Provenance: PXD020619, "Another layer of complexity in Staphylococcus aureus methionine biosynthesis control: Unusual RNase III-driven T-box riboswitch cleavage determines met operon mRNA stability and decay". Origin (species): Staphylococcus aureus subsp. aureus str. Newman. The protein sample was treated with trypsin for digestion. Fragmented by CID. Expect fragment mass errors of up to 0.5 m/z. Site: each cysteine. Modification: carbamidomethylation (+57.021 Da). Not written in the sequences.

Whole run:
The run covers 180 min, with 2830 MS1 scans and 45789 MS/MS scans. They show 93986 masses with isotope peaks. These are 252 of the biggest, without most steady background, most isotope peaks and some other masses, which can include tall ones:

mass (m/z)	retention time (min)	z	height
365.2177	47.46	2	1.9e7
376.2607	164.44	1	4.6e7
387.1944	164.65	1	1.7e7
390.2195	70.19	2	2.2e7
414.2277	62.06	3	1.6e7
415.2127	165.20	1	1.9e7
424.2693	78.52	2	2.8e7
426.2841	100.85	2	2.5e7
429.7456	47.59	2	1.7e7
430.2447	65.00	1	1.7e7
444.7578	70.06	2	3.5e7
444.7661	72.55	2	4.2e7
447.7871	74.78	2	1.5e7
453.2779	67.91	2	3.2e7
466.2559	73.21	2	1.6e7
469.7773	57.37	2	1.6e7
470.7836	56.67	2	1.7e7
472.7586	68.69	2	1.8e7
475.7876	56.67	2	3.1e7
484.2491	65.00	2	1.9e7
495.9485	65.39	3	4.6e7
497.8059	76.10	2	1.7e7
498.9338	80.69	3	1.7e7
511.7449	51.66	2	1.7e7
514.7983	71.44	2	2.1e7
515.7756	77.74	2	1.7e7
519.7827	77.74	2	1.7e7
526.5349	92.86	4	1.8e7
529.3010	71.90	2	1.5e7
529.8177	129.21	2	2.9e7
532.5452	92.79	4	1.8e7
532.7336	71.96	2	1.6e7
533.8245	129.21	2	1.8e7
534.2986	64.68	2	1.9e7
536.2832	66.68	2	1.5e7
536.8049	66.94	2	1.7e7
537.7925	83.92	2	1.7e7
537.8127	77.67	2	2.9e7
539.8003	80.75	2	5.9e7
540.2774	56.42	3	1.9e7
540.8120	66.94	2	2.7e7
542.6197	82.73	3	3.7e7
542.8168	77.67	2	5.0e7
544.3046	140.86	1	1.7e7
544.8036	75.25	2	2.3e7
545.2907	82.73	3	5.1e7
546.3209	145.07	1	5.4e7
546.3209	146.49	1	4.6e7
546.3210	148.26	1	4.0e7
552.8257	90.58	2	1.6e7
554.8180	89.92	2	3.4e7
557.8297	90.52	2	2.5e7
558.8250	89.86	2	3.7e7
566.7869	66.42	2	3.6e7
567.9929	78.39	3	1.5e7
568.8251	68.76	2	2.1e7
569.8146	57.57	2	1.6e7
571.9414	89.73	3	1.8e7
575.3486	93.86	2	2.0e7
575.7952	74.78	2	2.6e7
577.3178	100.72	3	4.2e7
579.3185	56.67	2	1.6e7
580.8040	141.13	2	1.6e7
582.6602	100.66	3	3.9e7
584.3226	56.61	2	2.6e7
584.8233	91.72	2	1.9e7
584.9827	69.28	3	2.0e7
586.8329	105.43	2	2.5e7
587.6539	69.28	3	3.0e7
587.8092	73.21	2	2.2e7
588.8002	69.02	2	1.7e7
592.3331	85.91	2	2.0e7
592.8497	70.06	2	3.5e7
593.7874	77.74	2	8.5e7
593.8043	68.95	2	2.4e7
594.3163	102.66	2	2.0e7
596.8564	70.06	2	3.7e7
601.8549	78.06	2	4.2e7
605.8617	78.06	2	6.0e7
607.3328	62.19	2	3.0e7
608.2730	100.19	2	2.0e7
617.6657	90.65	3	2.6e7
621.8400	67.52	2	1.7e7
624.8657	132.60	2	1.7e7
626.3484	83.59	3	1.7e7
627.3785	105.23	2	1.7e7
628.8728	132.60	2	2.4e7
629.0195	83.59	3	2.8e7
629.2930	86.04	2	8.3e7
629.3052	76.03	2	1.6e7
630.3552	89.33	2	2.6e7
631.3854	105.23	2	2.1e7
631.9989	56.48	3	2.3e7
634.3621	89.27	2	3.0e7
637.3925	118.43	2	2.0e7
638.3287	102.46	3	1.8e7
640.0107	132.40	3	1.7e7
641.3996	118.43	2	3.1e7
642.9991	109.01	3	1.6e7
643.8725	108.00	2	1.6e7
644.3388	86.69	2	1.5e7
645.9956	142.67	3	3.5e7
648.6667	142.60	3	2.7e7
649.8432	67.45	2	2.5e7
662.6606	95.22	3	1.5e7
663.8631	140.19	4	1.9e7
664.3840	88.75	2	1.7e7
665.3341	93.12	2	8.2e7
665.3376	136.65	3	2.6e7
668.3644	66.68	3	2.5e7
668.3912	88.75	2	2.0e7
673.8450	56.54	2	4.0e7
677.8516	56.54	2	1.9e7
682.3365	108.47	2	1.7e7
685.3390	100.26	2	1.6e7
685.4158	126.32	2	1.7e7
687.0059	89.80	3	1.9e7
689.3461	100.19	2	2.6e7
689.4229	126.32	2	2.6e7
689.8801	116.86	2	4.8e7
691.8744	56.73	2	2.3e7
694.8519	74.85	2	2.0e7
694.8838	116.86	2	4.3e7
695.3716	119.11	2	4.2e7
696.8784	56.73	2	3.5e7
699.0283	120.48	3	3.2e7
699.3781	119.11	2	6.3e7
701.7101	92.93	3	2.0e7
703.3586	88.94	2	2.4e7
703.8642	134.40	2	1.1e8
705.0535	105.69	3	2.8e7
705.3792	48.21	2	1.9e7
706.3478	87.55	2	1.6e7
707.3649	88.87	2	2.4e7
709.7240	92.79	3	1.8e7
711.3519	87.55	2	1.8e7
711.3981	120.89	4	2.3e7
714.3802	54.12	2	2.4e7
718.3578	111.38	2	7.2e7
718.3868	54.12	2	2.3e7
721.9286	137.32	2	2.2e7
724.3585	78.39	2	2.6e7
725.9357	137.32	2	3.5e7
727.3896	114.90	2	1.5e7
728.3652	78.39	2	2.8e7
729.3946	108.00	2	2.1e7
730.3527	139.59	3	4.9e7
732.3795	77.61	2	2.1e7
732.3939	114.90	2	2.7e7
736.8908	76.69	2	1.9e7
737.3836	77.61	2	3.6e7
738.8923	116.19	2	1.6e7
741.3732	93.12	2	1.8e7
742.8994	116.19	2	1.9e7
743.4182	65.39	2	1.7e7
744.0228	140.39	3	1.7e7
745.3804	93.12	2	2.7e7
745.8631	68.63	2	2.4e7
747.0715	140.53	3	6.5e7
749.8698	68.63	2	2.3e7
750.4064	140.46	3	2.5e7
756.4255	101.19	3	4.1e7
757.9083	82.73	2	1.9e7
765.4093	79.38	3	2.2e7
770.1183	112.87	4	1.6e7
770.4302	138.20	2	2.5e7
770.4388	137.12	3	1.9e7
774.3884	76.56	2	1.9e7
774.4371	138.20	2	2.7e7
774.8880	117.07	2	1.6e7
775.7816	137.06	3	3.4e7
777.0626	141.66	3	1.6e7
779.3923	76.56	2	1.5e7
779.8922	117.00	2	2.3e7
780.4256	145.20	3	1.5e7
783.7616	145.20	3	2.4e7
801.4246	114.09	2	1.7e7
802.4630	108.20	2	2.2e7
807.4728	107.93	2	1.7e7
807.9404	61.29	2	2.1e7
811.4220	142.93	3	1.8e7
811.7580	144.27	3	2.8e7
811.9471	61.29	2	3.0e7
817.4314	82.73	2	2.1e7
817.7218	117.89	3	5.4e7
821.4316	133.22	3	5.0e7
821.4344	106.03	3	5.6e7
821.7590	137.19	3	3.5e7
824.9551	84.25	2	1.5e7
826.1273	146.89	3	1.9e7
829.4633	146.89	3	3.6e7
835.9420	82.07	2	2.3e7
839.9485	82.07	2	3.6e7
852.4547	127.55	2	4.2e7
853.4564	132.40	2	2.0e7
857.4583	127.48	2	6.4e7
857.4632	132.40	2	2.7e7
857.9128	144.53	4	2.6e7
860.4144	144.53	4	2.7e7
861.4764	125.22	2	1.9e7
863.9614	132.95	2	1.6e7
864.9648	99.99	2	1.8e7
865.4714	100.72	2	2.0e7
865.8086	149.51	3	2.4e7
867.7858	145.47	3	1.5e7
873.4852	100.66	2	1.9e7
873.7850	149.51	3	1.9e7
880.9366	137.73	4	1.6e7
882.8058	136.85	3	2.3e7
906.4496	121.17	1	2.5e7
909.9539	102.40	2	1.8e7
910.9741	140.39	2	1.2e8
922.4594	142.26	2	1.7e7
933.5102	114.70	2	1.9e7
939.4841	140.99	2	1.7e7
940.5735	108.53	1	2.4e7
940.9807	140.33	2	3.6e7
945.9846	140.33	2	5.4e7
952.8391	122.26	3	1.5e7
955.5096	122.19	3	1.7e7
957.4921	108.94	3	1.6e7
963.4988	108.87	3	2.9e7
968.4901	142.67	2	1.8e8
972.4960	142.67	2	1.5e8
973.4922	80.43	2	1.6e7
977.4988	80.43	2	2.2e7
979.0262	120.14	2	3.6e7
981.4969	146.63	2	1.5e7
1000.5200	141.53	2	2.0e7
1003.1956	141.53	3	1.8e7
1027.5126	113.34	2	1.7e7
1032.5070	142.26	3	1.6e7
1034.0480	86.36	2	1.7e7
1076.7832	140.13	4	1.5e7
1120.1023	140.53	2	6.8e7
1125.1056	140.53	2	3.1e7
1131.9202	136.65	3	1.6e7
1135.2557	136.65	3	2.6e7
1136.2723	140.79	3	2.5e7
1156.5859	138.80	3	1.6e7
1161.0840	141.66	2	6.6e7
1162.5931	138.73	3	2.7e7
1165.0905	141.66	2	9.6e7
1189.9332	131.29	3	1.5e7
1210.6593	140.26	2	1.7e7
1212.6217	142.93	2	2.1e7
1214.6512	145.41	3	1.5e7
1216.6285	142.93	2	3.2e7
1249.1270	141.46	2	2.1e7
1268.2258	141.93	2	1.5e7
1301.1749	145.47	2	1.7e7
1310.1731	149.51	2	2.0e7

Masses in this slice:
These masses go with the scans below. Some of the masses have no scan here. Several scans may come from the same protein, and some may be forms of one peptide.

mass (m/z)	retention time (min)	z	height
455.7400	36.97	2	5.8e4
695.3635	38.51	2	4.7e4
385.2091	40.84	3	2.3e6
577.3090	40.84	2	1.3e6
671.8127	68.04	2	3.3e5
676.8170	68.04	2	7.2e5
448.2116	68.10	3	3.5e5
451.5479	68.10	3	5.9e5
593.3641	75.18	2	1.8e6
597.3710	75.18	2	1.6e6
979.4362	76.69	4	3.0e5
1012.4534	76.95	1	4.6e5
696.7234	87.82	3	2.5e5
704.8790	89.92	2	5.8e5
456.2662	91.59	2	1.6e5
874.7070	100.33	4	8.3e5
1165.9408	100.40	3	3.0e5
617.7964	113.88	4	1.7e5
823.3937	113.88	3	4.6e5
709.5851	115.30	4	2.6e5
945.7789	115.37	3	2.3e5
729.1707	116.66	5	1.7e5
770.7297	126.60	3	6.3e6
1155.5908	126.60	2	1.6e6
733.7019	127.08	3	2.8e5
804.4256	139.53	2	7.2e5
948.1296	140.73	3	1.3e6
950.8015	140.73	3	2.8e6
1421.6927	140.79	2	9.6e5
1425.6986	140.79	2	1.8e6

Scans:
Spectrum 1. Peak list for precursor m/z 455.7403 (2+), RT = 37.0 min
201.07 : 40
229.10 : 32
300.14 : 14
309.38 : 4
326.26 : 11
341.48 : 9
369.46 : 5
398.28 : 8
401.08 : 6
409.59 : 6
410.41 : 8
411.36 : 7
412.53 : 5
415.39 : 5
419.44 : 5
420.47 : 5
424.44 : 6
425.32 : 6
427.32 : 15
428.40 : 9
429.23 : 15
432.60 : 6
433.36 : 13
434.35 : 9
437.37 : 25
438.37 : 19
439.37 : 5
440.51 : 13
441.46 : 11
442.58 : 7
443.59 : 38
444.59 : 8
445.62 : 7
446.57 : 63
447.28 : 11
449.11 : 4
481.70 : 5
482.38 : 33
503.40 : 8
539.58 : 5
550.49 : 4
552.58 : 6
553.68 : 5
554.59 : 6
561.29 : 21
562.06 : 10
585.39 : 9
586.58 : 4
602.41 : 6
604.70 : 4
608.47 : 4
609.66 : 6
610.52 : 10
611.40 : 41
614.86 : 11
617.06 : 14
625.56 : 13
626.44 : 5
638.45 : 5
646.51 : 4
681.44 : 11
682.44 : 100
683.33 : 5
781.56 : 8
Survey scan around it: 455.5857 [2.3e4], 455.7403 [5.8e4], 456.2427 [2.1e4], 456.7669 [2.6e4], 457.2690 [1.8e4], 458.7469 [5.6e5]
What each peak is:
201.07 a2
229.10 b2
300.14 b3
326.26 y3
398.28 y8++
425.32 y4
429.23 b4
446.57 p-H2O++
482.38 y5
585.39 b6
586.58 b6 isotope
611.40 y6
681.44 b7-H2O
682.44 y7
683.33 y7 isotope
Call: DLAEGVNGK(+8.01)
Est. probability: 0.99

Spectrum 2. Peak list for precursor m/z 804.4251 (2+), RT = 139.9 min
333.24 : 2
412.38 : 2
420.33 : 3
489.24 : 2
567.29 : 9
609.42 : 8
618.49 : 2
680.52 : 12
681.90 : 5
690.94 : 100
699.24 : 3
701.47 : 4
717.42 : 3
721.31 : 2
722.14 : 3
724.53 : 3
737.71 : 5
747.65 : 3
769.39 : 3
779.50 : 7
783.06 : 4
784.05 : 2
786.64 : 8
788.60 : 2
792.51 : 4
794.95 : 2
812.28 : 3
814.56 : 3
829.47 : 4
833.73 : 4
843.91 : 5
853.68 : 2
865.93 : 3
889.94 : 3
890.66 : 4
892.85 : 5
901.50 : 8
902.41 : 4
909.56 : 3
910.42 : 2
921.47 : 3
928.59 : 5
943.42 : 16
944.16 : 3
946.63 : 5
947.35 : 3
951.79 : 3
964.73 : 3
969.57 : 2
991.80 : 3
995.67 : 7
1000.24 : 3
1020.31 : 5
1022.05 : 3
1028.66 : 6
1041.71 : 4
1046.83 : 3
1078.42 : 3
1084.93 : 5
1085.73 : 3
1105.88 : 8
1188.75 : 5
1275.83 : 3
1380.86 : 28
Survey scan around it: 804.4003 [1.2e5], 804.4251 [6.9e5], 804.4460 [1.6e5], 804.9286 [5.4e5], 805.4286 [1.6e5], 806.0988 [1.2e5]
What each peak is:
333.24 y3
420.33 y4
567.29 y5
680.52 y6
690.94 y12++
779.50 y7
829.47 b7
928.59 b8
1041.71 b9
1188.75 b10
1275.83 b11
1380.86 y12
Call: NIPFDELVLFSSAR
Est. probability: 0.99

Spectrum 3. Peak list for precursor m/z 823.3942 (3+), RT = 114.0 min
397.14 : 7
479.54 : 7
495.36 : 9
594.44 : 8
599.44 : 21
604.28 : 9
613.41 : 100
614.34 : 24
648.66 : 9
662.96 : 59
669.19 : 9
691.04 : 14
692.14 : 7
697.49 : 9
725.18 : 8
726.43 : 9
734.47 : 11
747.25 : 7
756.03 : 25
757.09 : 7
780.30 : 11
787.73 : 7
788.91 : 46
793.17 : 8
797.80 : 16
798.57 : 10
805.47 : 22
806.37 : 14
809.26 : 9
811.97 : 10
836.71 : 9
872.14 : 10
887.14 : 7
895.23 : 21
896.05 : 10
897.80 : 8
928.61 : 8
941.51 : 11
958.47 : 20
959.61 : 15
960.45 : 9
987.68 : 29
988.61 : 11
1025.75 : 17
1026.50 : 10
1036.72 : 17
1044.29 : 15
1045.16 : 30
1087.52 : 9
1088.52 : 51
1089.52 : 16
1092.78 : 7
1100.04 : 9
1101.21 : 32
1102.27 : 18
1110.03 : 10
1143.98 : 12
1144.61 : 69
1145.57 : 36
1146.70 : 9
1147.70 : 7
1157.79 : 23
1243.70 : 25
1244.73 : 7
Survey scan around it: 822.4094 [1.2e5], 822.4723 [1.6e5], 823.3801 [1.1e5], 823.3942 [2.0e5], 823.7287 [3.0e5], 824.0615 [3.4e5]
What each peak is:
397.14 b3
495.36 y4
613.41 b10++
662.96 b11++
691.04 y11++
697.49 y6
726.43 b6
872.14 y14++
941.51 b8 or y8-NH3
958.47 y8
959.61 y8 isotope
987.68 b16++
1036.72 y17++
1088.52 b9
1089.52 b9 isotope
1101.21 b18++
1144.61 y9
1145.57 y9 isotope
1157.79 b19++
1243.70 y10
1244.73 y10 isotope
Call: R(+10.01)DDSLENTFHVWCTSDNLLK(+8.01)
Est. probability: 0.99

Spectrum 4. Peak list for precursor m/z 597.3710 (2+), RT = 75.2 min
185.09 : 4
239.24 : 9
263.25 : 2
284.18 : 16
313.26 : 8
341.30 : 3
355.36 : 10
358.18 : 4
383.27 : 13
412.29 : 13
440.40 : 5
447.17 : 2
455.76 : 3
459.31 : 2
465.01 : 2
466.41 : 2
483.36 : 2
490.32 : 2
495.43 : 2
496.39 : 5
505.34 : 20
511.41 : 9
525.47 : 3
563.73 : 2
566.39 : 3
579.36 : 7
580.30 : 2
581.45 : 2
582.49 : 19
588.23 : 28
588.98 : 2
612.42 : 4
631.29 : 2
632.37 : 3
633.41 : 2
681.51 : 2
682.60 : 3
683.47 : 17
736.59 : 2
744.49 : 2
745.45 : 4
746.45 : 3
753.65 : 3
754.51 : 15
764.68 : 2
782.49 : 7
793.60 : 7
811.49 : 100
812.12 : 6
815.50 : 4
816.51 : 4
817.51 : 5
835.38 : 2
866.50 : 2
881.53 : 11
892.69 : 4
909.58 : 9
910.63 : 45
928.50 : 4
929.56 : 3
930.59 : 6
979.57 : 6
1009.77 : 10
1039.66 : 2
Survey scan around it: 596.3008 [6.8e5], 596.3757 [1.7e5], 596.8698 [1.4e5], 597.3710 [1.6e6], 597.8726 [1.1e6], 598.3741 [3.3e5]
What each peak is:
185.09 b2
239.24 y2-NH3
284.18 b3
313.26 y3
355.36 a4
383.27 b4
412.29 y4
440.40 b5
505.34 y11++
511.41 b6
525.47 y5
582.49 y6
588.23 p-H2O++
612.42 b7
683.47 y7
736.59 y8-H2O
754.51 y8
782.49 b9
793.60 y9-H2O
811.49 y9
881.53 b10
910.63 y10
1009.77 y11
1039.66 b12
Call: LAVVGATGLVGTK(+8.01)
Est. probability: 0.99

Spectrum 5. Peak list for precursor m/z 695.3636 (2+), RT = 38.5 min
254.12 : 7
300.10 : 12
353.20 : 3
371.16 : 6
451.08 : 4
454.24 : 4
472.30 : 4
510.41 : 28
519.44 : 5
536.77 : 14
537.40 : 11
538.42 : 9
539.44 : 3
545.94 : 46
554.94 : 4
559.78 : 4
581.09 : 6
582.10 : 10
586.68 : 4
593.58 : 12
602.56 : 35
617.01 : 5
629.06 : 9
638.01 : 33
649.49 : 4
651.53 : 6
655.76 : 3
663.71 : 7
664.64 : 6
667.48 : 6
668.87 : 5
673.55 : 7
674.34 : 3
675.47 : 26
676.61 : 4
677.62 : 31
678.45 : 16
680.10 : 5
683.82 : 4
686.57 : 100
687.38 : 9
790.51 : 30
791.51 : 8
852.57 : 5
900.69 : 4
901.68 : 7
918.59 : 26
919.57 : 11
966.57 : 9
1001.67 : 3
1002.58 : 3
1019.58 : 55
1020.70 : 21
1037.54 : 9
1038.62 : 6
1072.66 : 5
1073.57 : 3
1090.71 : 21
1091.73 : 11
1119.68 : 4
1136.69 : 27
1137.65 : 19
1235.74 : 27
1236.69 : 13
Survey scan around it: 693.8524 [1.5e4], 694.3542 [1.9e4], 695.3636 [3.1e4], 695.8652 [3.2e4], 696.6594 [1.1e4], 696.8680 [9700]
What each peak is:
300.10 b3
371.16 b4
454.24 b5-H2O
472.30 b5
510.41 y9++ or b10-H2O++
538.42 y5
539.44 y5 isotope
545.94 y10++
593.58 y11-H2O++
602.56 y11++
629.06 y12-H2O++
638.01 y12++
675.47 y6
676.61 y6 isotope
686.57 p-H2O++
790.51 y7
791.51 y7 isotope
852.57 b8
900.69 y8-H2O
918.59 y8
919.57 y8 isotope
966.57 b9
1001.67 y9-H2O
1002.58 y9-NH3
1019.58 y9
1020.70 y9 isotope
1037.54 b10
1038.62 b10 isotope
1072.66 y10-H2O
1090.71 y10
1091.73 y10 isotope
1119.68 b11-NH3
1136.69 b11
1137.65 b11 isotope
1235.74 b12
1236.69 b12 isotope
Call: DALATQDHNAVVK(+8.01)
Est. probability: 0.99

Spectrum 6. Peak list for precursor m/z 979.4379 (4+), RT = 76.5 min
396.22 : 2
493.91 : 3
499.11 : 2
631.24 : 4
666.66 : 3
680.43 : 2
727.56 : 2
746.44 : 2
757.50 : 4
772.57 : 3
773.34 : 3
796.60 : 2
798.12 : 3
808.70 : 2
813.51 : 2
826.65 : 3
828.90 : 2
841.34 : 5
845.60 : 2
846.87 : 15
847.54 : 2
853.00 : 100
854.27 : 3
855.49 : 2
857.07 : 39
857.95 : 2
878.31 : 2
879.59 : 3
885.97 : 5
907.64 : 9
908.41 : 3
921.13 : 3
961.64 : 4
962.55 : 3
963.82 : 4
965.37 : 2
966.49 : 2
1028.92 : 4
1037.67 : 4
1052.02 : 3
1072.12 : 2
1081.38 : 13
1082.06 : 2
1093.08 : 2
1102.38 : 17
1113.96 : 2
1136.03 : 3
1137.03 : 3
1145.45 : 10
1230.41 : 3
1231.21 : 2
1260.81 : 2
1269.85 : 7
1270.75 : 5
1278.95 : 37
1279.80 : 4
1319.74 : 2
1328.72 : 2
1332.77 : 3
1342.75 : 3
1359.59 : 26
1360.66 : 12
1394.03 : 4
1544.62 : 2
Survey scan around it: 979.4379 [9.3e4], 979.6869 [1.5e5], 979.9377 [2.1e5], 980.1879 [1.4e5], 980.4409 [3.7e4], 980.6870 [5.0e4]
What each peak is:
680.43 b11++
746.44 b6
846.87 y23-H2O+++
853.00 y23+++
857.07 y15++
907.64 y16++
1037.67 y18++
1081.38 y19++
1102.38 b19++
1145.45 y20++
1278.95 y23++
1359.59 b11
1360.66 b11 isotope
1544.62 y13
Call: TTDYEK(+8.01)QEQEVPGLQSEMTPAPDCGETSYQGHQR(+10.01)
Est. probability: 0.90

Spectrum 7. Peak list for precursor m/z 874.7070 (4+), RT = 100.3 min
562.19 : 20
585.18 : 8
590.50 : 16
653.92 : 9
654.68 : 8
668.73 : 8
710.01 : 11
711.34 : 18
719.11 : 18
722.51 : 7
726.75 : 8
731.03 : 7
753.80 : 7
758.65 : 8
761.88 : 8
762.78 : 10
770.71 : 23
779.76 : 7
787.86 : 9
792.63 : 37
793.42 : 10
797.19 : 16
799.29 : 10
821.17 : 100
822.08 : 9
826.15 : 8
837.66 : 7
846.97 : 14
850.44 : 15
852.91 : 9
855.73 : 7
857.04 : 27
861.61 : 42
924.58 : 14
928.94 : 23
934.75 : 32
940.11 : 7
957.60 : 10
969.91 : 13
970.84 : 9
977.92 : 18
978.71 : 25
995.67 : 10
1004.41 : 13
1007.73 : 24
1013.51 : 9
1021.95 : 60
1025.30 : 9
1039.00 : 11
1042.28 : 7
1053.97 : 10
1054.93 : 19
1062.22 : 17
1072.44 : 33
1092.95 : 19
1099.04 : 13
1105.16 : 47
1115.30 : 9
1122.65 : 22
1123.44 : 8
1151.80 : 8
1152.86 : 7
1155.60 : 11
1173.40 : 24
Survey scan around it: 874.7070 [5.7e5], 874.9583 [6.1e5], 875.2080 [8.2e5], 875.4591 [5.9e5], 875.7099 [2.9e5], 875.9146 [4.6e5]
What each peak is:
590.50 b5 or y16+++
792.63 y14++
799.29 y7
821.17 y15++
934.75 y17++
1021.95 y19++
1072.44 y20++
1122.65 y10 or y21++
1151.80 b11
1152.86 b11 isotope
1173.40 y22++
Call: ALEYLK(+8.01)PGASITTTSSVQGYNPSPILHDYAASK(+8.01)
Est. probability: 0.99

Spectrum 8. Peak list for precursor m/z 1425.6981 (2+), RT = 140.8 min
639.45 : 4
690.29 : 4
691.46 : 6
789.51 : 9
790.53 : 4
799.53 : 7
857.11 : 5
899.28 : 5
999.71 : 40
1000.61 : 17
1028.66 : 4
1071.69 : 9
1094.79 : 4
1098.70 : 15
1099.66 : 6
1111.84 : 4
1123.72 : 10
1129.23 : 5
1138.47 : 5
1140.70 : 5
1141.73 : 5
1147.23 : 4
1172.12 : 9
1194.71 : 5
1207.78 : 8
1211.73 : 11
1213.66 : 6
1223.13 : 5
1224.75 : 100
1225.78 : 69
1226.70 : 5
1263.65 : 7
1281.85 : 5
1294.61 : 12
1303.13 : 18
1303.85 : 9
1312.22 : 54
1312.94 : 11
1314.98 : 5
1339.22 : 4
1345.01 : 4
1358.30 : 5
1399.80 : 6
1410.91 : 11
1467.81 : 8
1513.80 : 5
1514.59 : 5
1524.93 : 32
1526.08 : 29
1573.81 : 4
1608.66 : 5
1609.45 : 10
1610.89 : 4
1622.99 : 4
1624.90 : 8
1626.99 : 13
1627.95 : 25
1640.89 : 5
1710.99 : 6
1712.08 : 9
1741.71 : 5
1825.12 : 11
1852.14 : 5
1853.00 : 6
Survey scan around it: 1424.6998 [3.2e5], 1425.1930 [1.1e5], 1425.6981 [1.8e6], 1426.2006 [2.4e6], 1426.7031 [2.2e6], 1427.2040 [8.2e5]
What each peak is:
789.51 y7
790.53 y7 isotope
999.71 y9
1000.61 y9 isotope
1123.72 b10-NH3
1140.70 b10
1194.71 b11-NH3
1207.78 y11-NH3
1211.73 b11
1224.75 y11
1225.78 y11 isotope
1410.91 y12
1467.81 y13
1524.93 y14
1526.08 y14 isotope
1622.99 y15-NH3
1626.99 b15
1710.99 y16
1852.14 b17
1853.00 b17 isotope
Call: EVPQNMLSQLADGGWPQPIVDAYGEK(+8.01)
Est. probability: 0.90

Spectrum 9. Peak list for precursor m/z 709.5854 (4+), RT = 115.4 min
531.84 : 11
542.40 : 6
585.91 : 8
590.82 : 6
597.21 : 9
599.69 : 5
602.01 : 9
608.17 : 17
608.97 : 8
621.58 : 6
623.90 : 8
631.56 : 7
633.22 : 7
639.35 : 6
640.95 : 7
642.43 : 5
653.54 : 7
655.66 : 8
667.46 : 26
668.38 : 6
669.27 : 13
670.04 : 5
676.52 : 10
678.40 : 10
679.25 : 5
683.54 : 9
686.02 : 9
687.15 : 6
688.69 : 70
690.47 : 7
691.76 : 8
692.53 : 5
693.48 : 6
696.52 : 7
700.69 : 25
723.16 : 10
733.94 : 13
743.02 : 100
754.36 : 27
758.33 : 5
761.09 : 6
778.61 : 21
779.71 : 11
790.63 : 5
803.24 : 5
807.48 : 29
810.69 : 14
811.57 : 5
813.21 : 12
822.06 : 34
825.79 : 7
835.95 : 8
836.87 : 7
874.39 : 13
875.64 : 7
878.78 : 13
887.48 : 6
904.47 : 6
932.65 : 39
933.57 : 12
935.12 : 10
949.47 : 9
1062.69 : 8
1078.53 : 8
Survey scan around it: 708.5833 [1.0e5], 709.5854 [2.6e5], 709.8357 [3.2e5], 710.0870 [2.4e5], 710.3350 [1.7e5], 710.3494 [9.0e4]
What each peak is:
531.84 b9++
597.21 b10++
669.27 b6-H2O
676.52 b12++
686.02 y12++
743.02 y14++
778.61 y15++
822.06 y16++
949.47 b8
Call: ASEHFDYVLMSAGGGTSEHFAPLFEK(+8.01)
Est. probability: 0.85

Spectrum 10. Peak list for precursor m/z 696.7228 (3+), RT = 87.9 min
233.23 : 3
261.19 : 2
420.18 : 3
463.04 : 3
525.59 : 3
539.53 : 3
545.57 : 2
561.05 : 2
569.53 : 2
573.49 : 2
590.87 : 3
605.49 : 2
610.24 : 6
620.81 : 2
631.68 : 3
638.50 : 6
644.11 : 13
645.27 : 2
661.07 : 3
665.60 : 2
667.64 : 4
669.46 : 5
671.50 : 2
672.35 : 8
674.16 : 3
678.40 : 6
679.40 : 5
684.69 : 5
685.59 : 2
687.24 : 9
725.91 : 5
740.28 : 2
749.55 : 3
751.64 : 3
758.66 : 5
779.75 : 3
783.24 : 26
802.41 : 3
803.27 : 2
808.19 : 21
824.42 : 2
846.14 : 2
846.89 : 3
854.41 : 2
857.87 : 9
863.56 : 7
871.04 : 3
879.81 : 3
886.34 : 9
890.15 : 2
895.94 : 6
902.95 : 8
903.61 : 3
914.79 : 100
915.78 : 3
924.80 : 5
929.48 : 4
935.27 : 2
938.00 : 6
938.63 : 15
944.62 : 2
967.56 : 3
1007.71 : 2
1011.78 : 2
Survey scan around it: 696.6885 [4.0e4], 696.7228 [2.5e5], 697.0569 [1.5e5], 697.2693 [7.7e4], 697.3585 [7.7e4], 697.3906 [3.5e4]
What each peak is:
590.87 y11++
638.50 y6
938.63 y18++
Call: VIASTGK(+8.01)QDVSDQLLELGAK(+8.01)
Est. probability: 0.90

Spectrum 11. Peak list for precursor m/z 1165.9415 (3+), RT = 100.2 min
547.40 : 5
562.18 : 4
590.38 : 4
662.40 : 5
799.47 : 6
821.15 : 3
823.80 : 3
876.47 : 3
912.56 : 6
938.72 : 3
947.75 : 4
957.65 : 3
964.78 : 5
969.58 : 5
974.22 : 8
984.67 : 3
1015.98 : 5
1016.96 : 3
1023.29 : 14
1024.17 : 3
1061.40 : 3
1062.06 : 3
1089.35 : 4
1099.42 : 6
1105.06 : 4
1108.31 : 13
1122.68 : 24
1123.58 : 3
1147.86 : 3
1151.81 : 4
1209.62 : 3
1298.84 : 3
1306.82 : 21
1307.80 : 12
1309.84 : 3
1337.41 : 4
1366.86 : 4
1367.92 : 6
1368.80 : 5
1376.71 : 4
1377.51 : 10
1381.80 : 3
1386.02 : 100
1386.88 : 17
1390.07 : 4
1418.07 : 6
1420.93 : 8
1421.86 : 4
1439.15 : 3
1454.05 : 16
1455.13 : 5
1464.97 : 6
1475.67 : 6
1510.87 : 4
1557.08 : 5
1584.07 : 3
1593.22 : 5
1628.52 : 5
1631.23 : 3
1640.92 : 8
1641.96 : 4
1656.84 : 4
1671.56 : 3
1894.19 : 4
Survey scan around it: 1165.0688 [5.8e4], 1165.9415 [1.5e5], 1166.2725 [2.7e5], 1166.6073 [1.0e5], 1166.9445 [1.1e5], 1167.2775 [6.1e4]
The same neutral mass as scan 7, at another charge and at about the same time. Recurring here: that scan's b11, y7 and y15++.
What each peak is:
547.40 y5
590.38 b5
662.40 y6
799.47 y7
821.15 y15++
912.56 y8
1122.68 y10
1123.58 y10 isotope
1151.81 b11
1209.62 y11
1306.82 y12
1307.80 y12 isotope
1337.41 y26++
1377.51 y27-NH3++
1386.02 y27++
1418.07 b27++
1420.93 y13
1421.86 y13 isotope
1454.05 y28++
1557.08 b29++
1640.92 y15
1641.96 y15 isotope
1671.56 b32++
Call: ALEYLK(+8.01)PGASITTTSSVQGYNPSPILHDYAASK(+8.01)
Est. probability: 0.99

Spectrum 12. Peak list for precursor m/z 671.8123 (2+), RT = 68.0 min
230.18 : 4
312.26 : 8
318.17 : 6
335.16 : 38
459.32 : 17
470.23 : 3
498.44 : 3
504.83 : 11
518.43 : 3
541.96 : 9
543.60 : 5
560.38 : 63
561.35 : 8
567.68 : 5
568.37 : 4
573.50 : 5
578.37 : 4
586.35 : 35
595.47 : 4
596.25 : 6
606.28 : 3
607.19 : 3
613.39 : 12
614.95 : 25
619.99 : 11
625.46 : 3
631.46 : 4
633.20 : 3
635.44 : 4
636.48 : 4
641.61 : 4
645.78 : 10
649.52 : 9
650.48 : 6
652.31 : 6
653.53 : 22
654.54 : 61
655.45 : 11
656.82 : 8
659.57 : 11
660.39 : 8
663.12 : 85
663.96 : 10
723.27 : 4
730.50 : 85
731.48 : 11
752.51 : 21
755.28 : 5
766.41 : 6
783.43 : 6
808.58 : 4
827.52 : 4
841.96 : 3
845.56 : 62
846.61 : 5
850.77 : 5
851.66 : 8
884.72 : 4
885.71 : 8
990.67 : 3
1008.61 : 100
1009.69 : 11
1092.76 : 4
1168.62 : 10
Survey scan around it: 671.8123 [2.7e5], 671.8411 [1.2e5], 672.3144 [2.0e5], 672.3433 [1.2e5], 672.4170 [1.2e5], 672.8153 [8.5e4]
What each peak is:
312.26 y2
318.17 b3-NH3
335.16 b3
459.32 y3
470.23 a4
498.44 b4
504.83 y8++
560.38 y4
561.35 y4 isotope
586.35 y9++
596.25 b5-NH3
613.39 b5
614.95 y10++
652.31 b6-H2O
663.12 p-H2O++
730.50 y6
731.48 y6 isotope
766.41 b7-NH3
783.43 b7
827.52 y7-H2O
845.56 y7
846.61 y7 isotope
990.67 y8-H2O
1008.61 y8
1009.69 y8 isotope
1168.62 b10
Call: NGYYDGITFHR
Est. probability: 0.99

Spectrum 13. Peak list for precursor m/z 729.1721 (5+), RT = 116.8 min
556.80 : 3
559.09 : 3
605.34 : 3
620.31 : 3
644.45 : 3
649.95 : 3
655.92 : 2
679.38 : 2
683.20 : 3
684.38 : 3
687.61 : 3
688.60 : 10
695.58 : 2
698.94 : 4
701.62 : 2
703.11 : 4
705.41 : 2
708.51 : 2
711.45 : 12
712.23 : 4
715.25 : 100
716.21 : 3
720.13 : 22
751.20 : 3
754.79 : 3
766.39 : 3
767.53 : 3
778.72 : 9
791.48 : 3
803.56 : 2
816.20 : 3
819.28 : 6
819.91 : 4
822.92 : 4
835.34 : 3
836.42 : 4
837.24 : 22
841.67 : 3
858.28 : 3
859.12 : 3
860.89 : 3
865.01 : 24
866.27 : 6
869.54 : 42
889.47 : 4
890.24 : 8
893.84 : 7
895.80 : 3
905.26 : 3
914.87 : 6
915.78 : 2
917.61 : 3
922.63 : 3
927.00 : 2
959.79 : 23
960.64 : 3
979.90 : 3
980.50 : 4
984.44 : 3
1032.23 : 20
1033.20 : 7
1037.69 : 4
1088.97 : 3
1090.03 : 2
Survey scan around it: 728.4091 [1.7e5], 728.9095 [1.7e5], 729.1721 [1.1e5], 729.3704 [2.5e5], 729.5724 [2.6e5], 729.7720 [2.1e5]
What each peak is:
688.60 y17+++
766.39 b7
778.72 y6
959.79 y24+++
1032.23 y17++
Call: APEAYPHPIYNNVLPHIDVFLENGYTK(+8.01)EEQK(+8.01)
Est. probability: 0.75

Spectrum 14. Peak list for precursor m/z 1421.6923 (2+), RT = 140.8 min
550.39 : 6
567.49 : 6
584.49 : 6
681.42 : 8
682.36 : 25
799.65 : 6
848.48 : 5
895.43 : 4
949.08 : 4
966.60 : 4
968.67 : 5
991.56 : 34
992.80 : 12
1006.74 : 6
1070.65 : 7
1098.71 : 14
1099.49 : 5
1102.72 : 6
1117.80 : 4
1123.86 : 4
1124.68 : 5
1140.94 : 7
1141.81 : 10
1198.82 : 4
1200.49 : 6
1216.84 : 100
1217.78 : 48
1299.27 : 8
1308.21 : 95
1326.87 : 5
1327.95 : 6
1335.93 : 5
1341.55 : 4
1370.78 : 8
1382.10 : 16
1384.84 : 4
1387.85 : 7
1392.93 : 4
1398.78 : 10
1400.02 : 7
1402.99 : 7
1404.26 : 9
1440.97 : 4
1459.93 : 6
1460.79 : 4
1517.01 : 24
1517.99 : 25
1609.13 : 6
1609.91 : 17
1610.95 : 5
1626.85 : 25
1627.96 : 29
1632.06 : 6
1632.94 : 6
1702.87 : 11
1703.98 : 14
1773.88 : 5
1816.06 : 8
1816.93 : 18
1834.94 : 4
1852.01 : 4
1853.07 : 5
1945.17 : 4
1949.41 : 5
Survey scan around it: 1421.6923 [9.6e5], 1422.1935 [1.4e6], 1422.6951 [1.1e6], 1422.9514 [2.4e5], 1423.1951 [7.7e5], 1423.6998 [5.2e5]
Against scan 8, this peptide measures about 8.01 Da lighter. Recurring here: that scan's b15 and b17. Moved by the same mass: scan 8's y9 to 991.56, y11 to 1216.84, y12 to 1402.99, y13 to 1459.93, y14 to 1517.01.
What each peak is:
567.49 y5
681.42 b6-H2O
682.36 y6 or b6-NH3
991.56 y9
1102.72 y10-NH3
1123.86 b10-NH3
1198.82 y11-H2O
1216.84 y11
1217.78 y11 isotope
1326.87 b12
1384.84 y12-H2O
1402.99 y12
1440.97 b14
1459.93 y13
1460.79 y13 isotope
1517.01 y14
1517.99 y14 isotope
1609.91 b15-NH3
1610.95 b15-NH3 isotope
1626.85 b15
1627.96 b15 isotope
1632.06 y15
1632.94 y15 isotope
1702.87 y16
1703.98 y16 isotope
1816.06 y17
1834.94 b17-NH3
1852.01 b17
1853.07 b17 isotope
Call: EVPQNMLSQLADGGWPQPIVDAYGEK
Est. probability: 0.90

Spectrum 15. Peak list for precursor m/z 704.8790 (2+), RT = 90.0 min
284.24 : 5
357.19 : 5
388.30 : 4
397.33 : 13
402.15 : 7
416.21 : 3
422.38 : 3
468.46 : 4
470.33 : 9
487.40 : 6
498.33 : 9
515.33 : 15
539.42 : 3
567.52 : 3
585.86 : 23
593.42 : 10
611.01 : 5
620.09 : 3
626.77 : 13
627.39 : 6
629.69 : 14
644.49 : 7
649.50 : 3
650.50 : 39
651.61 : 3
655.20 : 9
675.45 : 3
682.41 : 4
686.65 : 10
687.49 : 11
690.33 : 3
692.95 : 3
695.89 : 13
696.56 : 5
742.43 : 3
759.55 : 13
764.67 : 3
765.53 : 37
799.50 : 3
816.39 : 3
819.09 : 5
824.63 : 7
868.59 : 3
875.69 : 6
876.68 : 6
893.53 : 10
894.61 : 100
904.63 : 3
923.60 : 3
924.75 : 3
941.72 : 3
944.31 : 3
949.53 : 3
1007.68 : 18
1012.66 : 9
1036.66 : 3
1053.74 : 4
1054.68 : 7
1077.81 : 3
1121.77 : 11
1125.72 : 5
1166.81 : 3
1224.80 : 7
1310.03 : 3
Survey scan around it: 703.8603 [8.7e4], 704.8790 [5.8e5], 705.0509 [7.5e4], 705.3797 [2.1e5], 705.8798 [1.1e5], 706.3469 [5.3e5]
What each peak is:
284.24 y2
397.33 y3
402.15 b4
487.40 a5
498.33 b5-NH3
515.33 b5
593.42 y5
627.39 b6-NH3
644.49 b6
650.50 y6
651.61 y6 isotope
695.89 p-H2O++
742.43 b7-NH3
759.55 b7
765.53 y7
799.50 b8-NH3
816.39 b8
894.61 y8
1007.68 y9
1012.66 b10
1121.77 y10
1125.72 b11
1224.80 b12
Call: VGMNIEDGPVLVR(+10.01)
Est. probability: 0.99

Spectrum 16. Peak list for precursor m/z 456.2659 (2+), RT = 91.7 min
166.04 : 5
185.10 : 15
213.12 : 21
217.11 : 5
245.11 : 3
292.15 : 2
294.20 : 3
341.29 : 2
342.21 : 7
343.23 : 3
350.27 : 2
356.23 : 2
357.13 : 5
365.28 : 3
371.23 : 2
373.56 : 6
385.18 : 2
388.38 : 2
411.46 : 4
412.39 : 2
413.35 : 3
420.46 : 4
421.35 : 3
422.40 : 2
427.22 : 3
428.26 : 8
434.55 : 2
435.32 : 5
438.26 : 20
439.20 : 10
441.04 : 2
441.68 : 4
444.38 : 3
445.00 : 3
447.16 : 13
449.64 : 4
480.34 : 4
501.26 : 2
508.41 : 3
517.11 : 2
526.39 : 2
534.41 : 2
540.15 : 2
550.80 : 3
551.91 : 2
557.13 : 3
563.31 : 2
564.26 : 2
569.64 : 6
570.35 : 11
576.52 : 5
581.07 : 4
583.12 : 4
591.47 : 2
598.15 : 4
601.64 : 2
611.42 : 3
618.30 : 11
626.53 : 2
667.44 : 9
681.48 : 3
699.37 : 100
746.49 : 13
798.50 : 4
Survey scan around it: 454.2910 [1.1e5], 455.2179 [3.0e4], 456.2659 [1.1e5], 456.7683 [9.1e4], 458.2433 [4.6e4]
What each peak is:
166.04 y1
185.10 a2
213.12 b2
294.20 y2
342.21 b3
438.26 b4-NH3
447.16 p-H2O++
570.35 y4
618.30 b5
699.37 y5
746.49 b6
798.50 y6
Call: LVELYKF
Est. probability: 0.98

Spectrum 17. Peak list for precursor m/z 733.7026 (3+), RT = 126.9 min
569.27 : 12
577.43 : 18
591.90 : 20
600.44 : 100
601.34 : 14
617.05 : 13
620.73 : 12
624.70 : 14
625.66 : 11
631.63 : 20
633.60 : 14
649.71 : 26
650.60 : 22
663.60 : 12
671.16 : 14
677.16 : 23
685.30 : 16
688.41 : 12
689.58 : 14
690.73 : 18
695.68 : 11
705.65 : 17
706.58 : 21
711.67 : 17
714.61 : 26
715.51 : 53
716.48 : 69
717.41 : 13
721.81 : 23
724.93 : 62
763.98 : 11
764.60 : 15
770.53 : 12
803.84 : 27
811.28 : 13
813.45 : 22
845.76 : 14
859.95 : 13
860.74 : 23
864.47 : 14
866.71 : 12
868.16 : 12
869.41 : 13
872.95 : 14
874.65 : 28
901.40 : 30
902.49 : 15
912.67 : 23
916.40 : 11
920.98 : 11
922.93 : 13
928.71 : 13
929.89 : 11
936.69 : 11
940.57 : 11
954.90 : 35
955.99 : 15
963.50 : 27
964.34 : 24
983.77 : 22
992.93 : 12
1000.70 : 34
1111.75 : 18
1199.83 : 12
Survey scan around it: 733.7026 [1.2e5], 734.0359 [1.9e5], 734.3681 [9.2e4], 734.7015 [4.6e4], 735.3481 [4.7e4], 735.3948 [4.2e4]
What each peak is: none made
Call: unidentified

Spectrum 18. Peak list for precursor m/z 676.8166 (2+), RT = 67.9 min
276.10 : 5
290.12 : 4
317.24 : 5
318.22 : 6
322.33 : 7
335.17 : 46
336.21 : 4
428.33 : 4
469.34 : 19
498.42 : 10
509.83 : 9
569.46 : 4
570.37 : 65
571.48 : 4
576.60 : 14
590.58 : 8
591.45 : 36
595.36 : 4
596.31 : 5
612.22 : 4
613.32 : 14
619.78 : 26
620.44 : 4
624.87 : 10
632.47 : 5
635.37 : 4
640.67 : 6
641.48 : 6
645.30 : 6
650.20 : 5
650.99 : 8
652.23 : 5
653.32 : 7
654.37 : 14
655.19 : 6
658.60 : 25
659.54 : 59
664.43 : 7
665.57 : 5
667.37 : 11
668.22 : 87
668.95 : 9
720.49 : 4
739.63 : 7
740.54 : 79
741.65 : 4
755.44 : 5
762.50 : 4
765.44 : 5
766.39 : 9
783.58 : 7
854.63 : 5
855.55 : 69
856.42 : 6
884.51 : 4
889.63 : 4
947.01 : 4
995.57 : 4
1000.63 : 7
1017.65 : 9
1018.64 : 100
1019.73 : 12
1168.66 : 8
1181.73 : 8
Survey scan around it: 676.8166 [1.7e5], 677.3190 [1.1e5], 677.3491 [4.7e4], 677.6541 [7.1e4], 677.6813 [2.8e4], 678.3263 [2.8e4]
Against scan 12, the neutral mass is about 10.01 Da heavier. Shared peaks include scan 12's b3, b4, b5, b7 and b10. Shifted by that mass: scan 12's y2 to 322.33, y3 to 469.34, y4 to 570.37, y6 to 740.54, y7 to 855.55.
What each peak is:
317.24 b3-H2O
318.22 b3-NH3
322.33 y2
335.17 b3
428.33 y7++
469.34 y3
498.42 b4
509.83 y8++
570.37 y4
571.48 y4 isotope
591.45 y9++
595.36 b5-H2O
596.31 b5-NH3
613.32 b5
619.78 y10++
653.32 b6-NH3
668.22 p-H2O++
740.54 y6
741.65 y6 isotope
755.44 a7
765.44 b7-H2O
766.39 b7-NH3
783.58 b7
855.55 y7
856.42 y7 isotope
884.51 b8
1000.63 y8-H2O
1018.64 y8
1019.73 y8 isotope
1168.66 b10
1181.73 y9
Call: NGYYDGITFHR(+10.01)
Est. probability: 0.99

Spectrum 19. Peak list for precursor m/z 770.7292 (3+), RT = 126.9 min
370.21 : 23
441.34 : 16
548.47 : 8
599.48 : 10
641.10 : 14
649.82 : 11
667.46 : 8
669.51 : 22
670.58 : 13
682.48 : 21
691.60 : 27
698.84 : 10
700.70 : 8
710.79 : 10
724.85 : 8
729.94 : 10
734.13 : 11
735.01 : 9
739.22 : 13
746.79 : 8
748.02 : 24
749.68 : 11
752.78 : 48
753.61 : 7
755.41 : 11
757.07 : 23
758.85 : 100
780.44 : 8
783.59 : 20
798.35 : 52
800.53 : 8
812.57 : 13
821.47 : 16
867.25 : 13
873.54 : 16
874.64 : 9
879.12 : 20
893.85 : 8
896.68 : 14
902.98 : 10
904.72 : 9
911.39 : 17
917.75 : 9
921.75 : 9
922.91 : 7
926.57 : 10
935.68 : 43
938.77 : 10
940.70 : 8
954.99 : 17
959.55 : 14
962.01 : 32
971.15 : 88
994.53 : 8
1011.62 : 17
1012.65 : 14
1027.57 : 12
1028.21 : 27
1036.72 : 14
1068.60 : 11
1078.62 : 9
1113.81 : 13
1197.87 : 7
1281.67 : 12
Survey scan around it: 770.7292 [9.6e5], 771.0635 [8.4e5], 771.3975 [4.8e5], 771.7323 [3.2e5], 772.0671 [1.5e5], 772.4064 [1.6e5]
What each peak is:
370.21 y3
441.34 y4
548.47 y10-H2O++
599.48 b11++
649.82 b12++
669.51 y6
691.60 b13-H2O++
700.70 b13++
748.02 b14-H2O++
757.07 b14++
780.44 y7-H2O
783.59 b7
798.35 y7
879.12 b16++
896.68 b8
911.39 y8
926.57 b17-H2O++
935.68 b17++
962.01 b18-H2O++
971.15 b18++
1011.62 b9
1036.72 y19++
1068.60 b10
1113.81 y10
1197.87 b11
Call: HTVFGQIIDGETTLEDIANTK(+8.01)
Est. probability: 0.99

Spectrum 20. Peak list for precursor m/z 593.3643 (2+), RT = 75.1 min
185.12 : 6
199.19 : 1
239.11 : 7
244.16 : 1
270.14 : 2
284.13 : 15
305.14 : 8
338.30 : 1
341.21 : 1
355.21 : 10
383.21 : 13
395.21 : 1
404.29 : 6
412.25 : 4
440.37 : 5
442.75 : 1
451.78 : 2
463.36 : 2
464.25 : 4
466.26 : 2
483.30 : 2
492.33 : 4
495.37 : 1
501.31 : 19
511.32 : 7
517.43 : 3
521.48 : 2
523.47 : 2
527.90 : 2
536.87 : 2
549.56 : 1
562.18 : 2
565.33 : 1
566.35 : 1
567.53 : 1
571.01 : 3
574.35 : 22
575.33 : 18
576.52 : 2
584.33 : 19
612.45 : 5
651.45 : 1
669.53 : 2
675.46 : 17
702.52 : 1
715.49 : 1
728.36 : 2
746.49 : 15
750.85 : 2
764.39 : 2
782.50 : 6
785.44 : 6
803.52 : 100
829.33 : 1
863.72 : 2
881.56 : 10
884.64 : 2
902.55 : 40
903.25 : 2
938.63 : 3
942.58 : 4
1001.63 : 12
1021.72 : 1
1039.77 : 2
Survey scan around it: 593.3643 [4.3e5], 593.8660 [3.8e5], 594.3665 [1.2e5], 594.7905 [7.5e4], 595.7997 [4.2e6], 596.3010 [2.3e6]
Against scan 4, this peptide measures about 8.01 Da lighter. Shared peaks include that scan's b3, b4, b5, b6, b7, b9, b10 and b12. Moved by the same mass: that scan's y3 to 305.14, y4 to 404.29, y5 to 517.43, y6 to 574.35, y7 to 675.46.
What each peak is:
185.12 b2
284.13 b3
305.14 y3
355.21 a4
383.21 b4
404.29 y4
412.25 a5
440.37 b5
451.78 y10++
483.30 a6
492.33 y11-H2O++
501.31 y11++
511.32 b6
517.43 y5
574.35 y6
584.33 p-H2O++
612.45 b7
675.46 y7
728.36 y8-H2O
746.49 y8
764.39 b9-H2O
782.50 b9
785.44 y9-H2O
803.52 y9
881.56 b10
902.55 y10
938.63 b11
1001.63 y11
1039.77 b12
Call: LAVVGATGLVGTK
Est. probability: 0.99

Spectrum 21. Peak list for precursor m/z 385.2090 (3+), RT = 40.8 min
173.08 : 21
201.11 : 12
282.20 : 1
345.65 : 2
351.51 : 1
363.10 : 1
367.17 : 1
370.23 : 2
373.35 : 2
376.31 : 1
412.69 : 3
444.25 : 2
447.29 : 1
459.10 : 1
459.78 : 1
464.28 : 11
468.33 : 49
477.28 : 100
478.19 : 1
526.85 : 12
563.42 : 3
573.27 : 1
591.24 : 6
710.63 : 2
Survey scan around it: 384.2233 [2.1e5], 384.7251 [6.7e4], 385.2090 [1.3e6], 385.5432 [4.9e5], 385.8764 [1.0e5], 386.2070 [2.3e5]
What each peak is:
173.08 a2
201.11 b2
412.69 y7++
464.28 y4
468.33 y8-H2O++
477.28 y8++
526.85 y9++
563.42 y5
591.24 b5
Call: TVENFVTHAK(+8.01)
Est. probability: 0.99

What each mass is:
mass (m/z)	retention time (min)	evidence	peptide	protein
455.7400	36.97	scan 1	DLAEGVNGK(+8.01)	asd
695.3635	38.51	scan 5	DALATQDHNAVVK(+8.01)	Zinc-containing alcohol dehydrogenase superfamily protein (A0A0H3KA68)
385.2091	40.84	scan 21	TVENFVTHAK(+8.01)	SAV0954
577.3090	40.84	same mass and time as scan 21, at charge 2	TVENFVTHAK(+8.01)	SAV0954
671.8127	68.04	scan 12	NGYYDGITFHR	SAV0954
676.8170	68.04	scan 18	NGYYDGITFHR(+10.01)	SAV0954
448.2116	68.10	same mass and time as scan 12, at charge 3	NGYYDGITFHR	SAV0954
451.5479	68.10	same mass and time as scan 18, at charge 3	NGYYDGITFHR(+10.01)	SAV0954
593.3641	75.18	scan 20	LAVVGATGLVGTK	asd
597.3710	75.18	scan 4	LAVVGATGLVGTK(+8.01)	asd
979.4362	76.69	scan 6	TTDYEK(+8.01)QEQEVPGLQSEMTPAPDCGETSYQGHQR(+10.01)	Oxidoreductase, short chain dehydrogenase/reductase family protein (A0A0H3KEP6)
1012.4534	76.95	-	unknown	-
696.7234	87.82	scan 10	VIASTGK(+8.01)QDVSDQLLELGAK(+8.01)	Zinc-containing alcohol dehydrogenase superfamily protein (A0A0H3KA68)
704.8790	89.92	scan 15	VGMNIEDGPVLVR(+10.01)	Zinc-containing alcohol dehydrogenase superfamily protein (A0A0H3KA68)
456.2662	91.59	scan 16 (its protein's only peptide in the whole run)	LVELYKF	capI (rests on one peptide)
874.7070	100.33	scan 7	ALEYLK(+8.01)PGASITTTSSVQGYNPSPILHDYAASK(+8.01)	Oxidoreductase, short chain dehydrogenase/reductase family protein (A0A0H3KEP6)
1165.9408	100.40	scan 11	ALEYLK(+8.01)PGASITTTSSVQGYNPSPILHDYAASK(+8.01)	Oxidoreductase, short chain dehydrogenase/reductase family protein (A0A0H3KEP6)
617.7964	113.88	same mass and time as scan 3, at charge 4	R(+10.01)DDSLENTFHVWCTSDNLLK(+8.01)	asd
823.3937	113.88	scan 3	R(+10.01)DDSLENTFHVWCTSDNLLK(+8.01)	asd
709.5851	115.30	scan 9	ASEHFDYVLMSAGGGTSEHFAPLFEK(+8.01)	asd
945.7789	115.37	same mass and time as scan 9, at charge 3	ASEHFDYVLMSAGGGTSEHFAPLFEK(+8.01)	asd
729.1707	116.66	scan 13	APEAYPHPIYNNVLPHIDVFLENGYTK(+8.01)EEQK(+8.01) (uncertain)	asd, if the peptide is right
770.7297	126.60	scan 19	HTVFGQIIDGETTLEDIANTK(+8.01)	SAV0954
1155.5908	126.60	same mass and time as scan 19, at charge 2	HTVFGQIIDGETTLEDIANTK(+8.01)	SAV0954
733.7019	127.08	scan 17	unknown	-
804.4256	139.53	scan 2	NIPFDELVLFSSAR	asd
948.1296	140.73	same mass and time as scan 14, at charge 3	EVPQNMLSQLADGGWPQPIVDAYGEK	SAV0954
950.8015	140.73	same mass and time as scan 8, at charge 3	EVPQNMLSQLADGGWPQPIVDAYGEK(+8.01)	SAV0954
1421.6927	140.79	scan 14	EVPQNMLSQLADGGWPQPIVDAYGEK	SAV0954
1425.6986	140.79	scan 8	EVPQNMLSQLADGGWPQPIVDAYGEK(+8.01)	SAV0954

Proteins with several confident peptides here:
- Scans 1, 2, 3, 4, 9 and 20: 5 peptides of Aspartate-semialdehyde dehydrogenase (asd, A0A0H3KGC8). These scans cover residues 4-16, 25-38, 61-86, 165-173 and 290-309 of its 329 residues. Scan 13 may belong here too.
- Scans 5, 10 and 15: 3 peptides of Zinc-containing alcohol dehydrogenase superfamily protein (NWMN_2272, A0A0H3KA68). These scans cover residues 48-60, 146-158 and 179-198 of its 334 residues.
- Scans 6, 7 and 11: 2 peptides of Oxidoreductase, short chain dehydrogenase/reductase family protein (NWMN_2229, A0A0H3KEP6). These scans cover residues 12-45 and 170-202 of its 293 residues.
- Scans 8, 12, 14, 18, 19 and 21: 4 peptides of Putative peptidyl-prolyl cis-trans isomerase (SAV0954, Q99VD4). These scans cover residues 39-59, 122-147 and 157-177 of its 197 residues.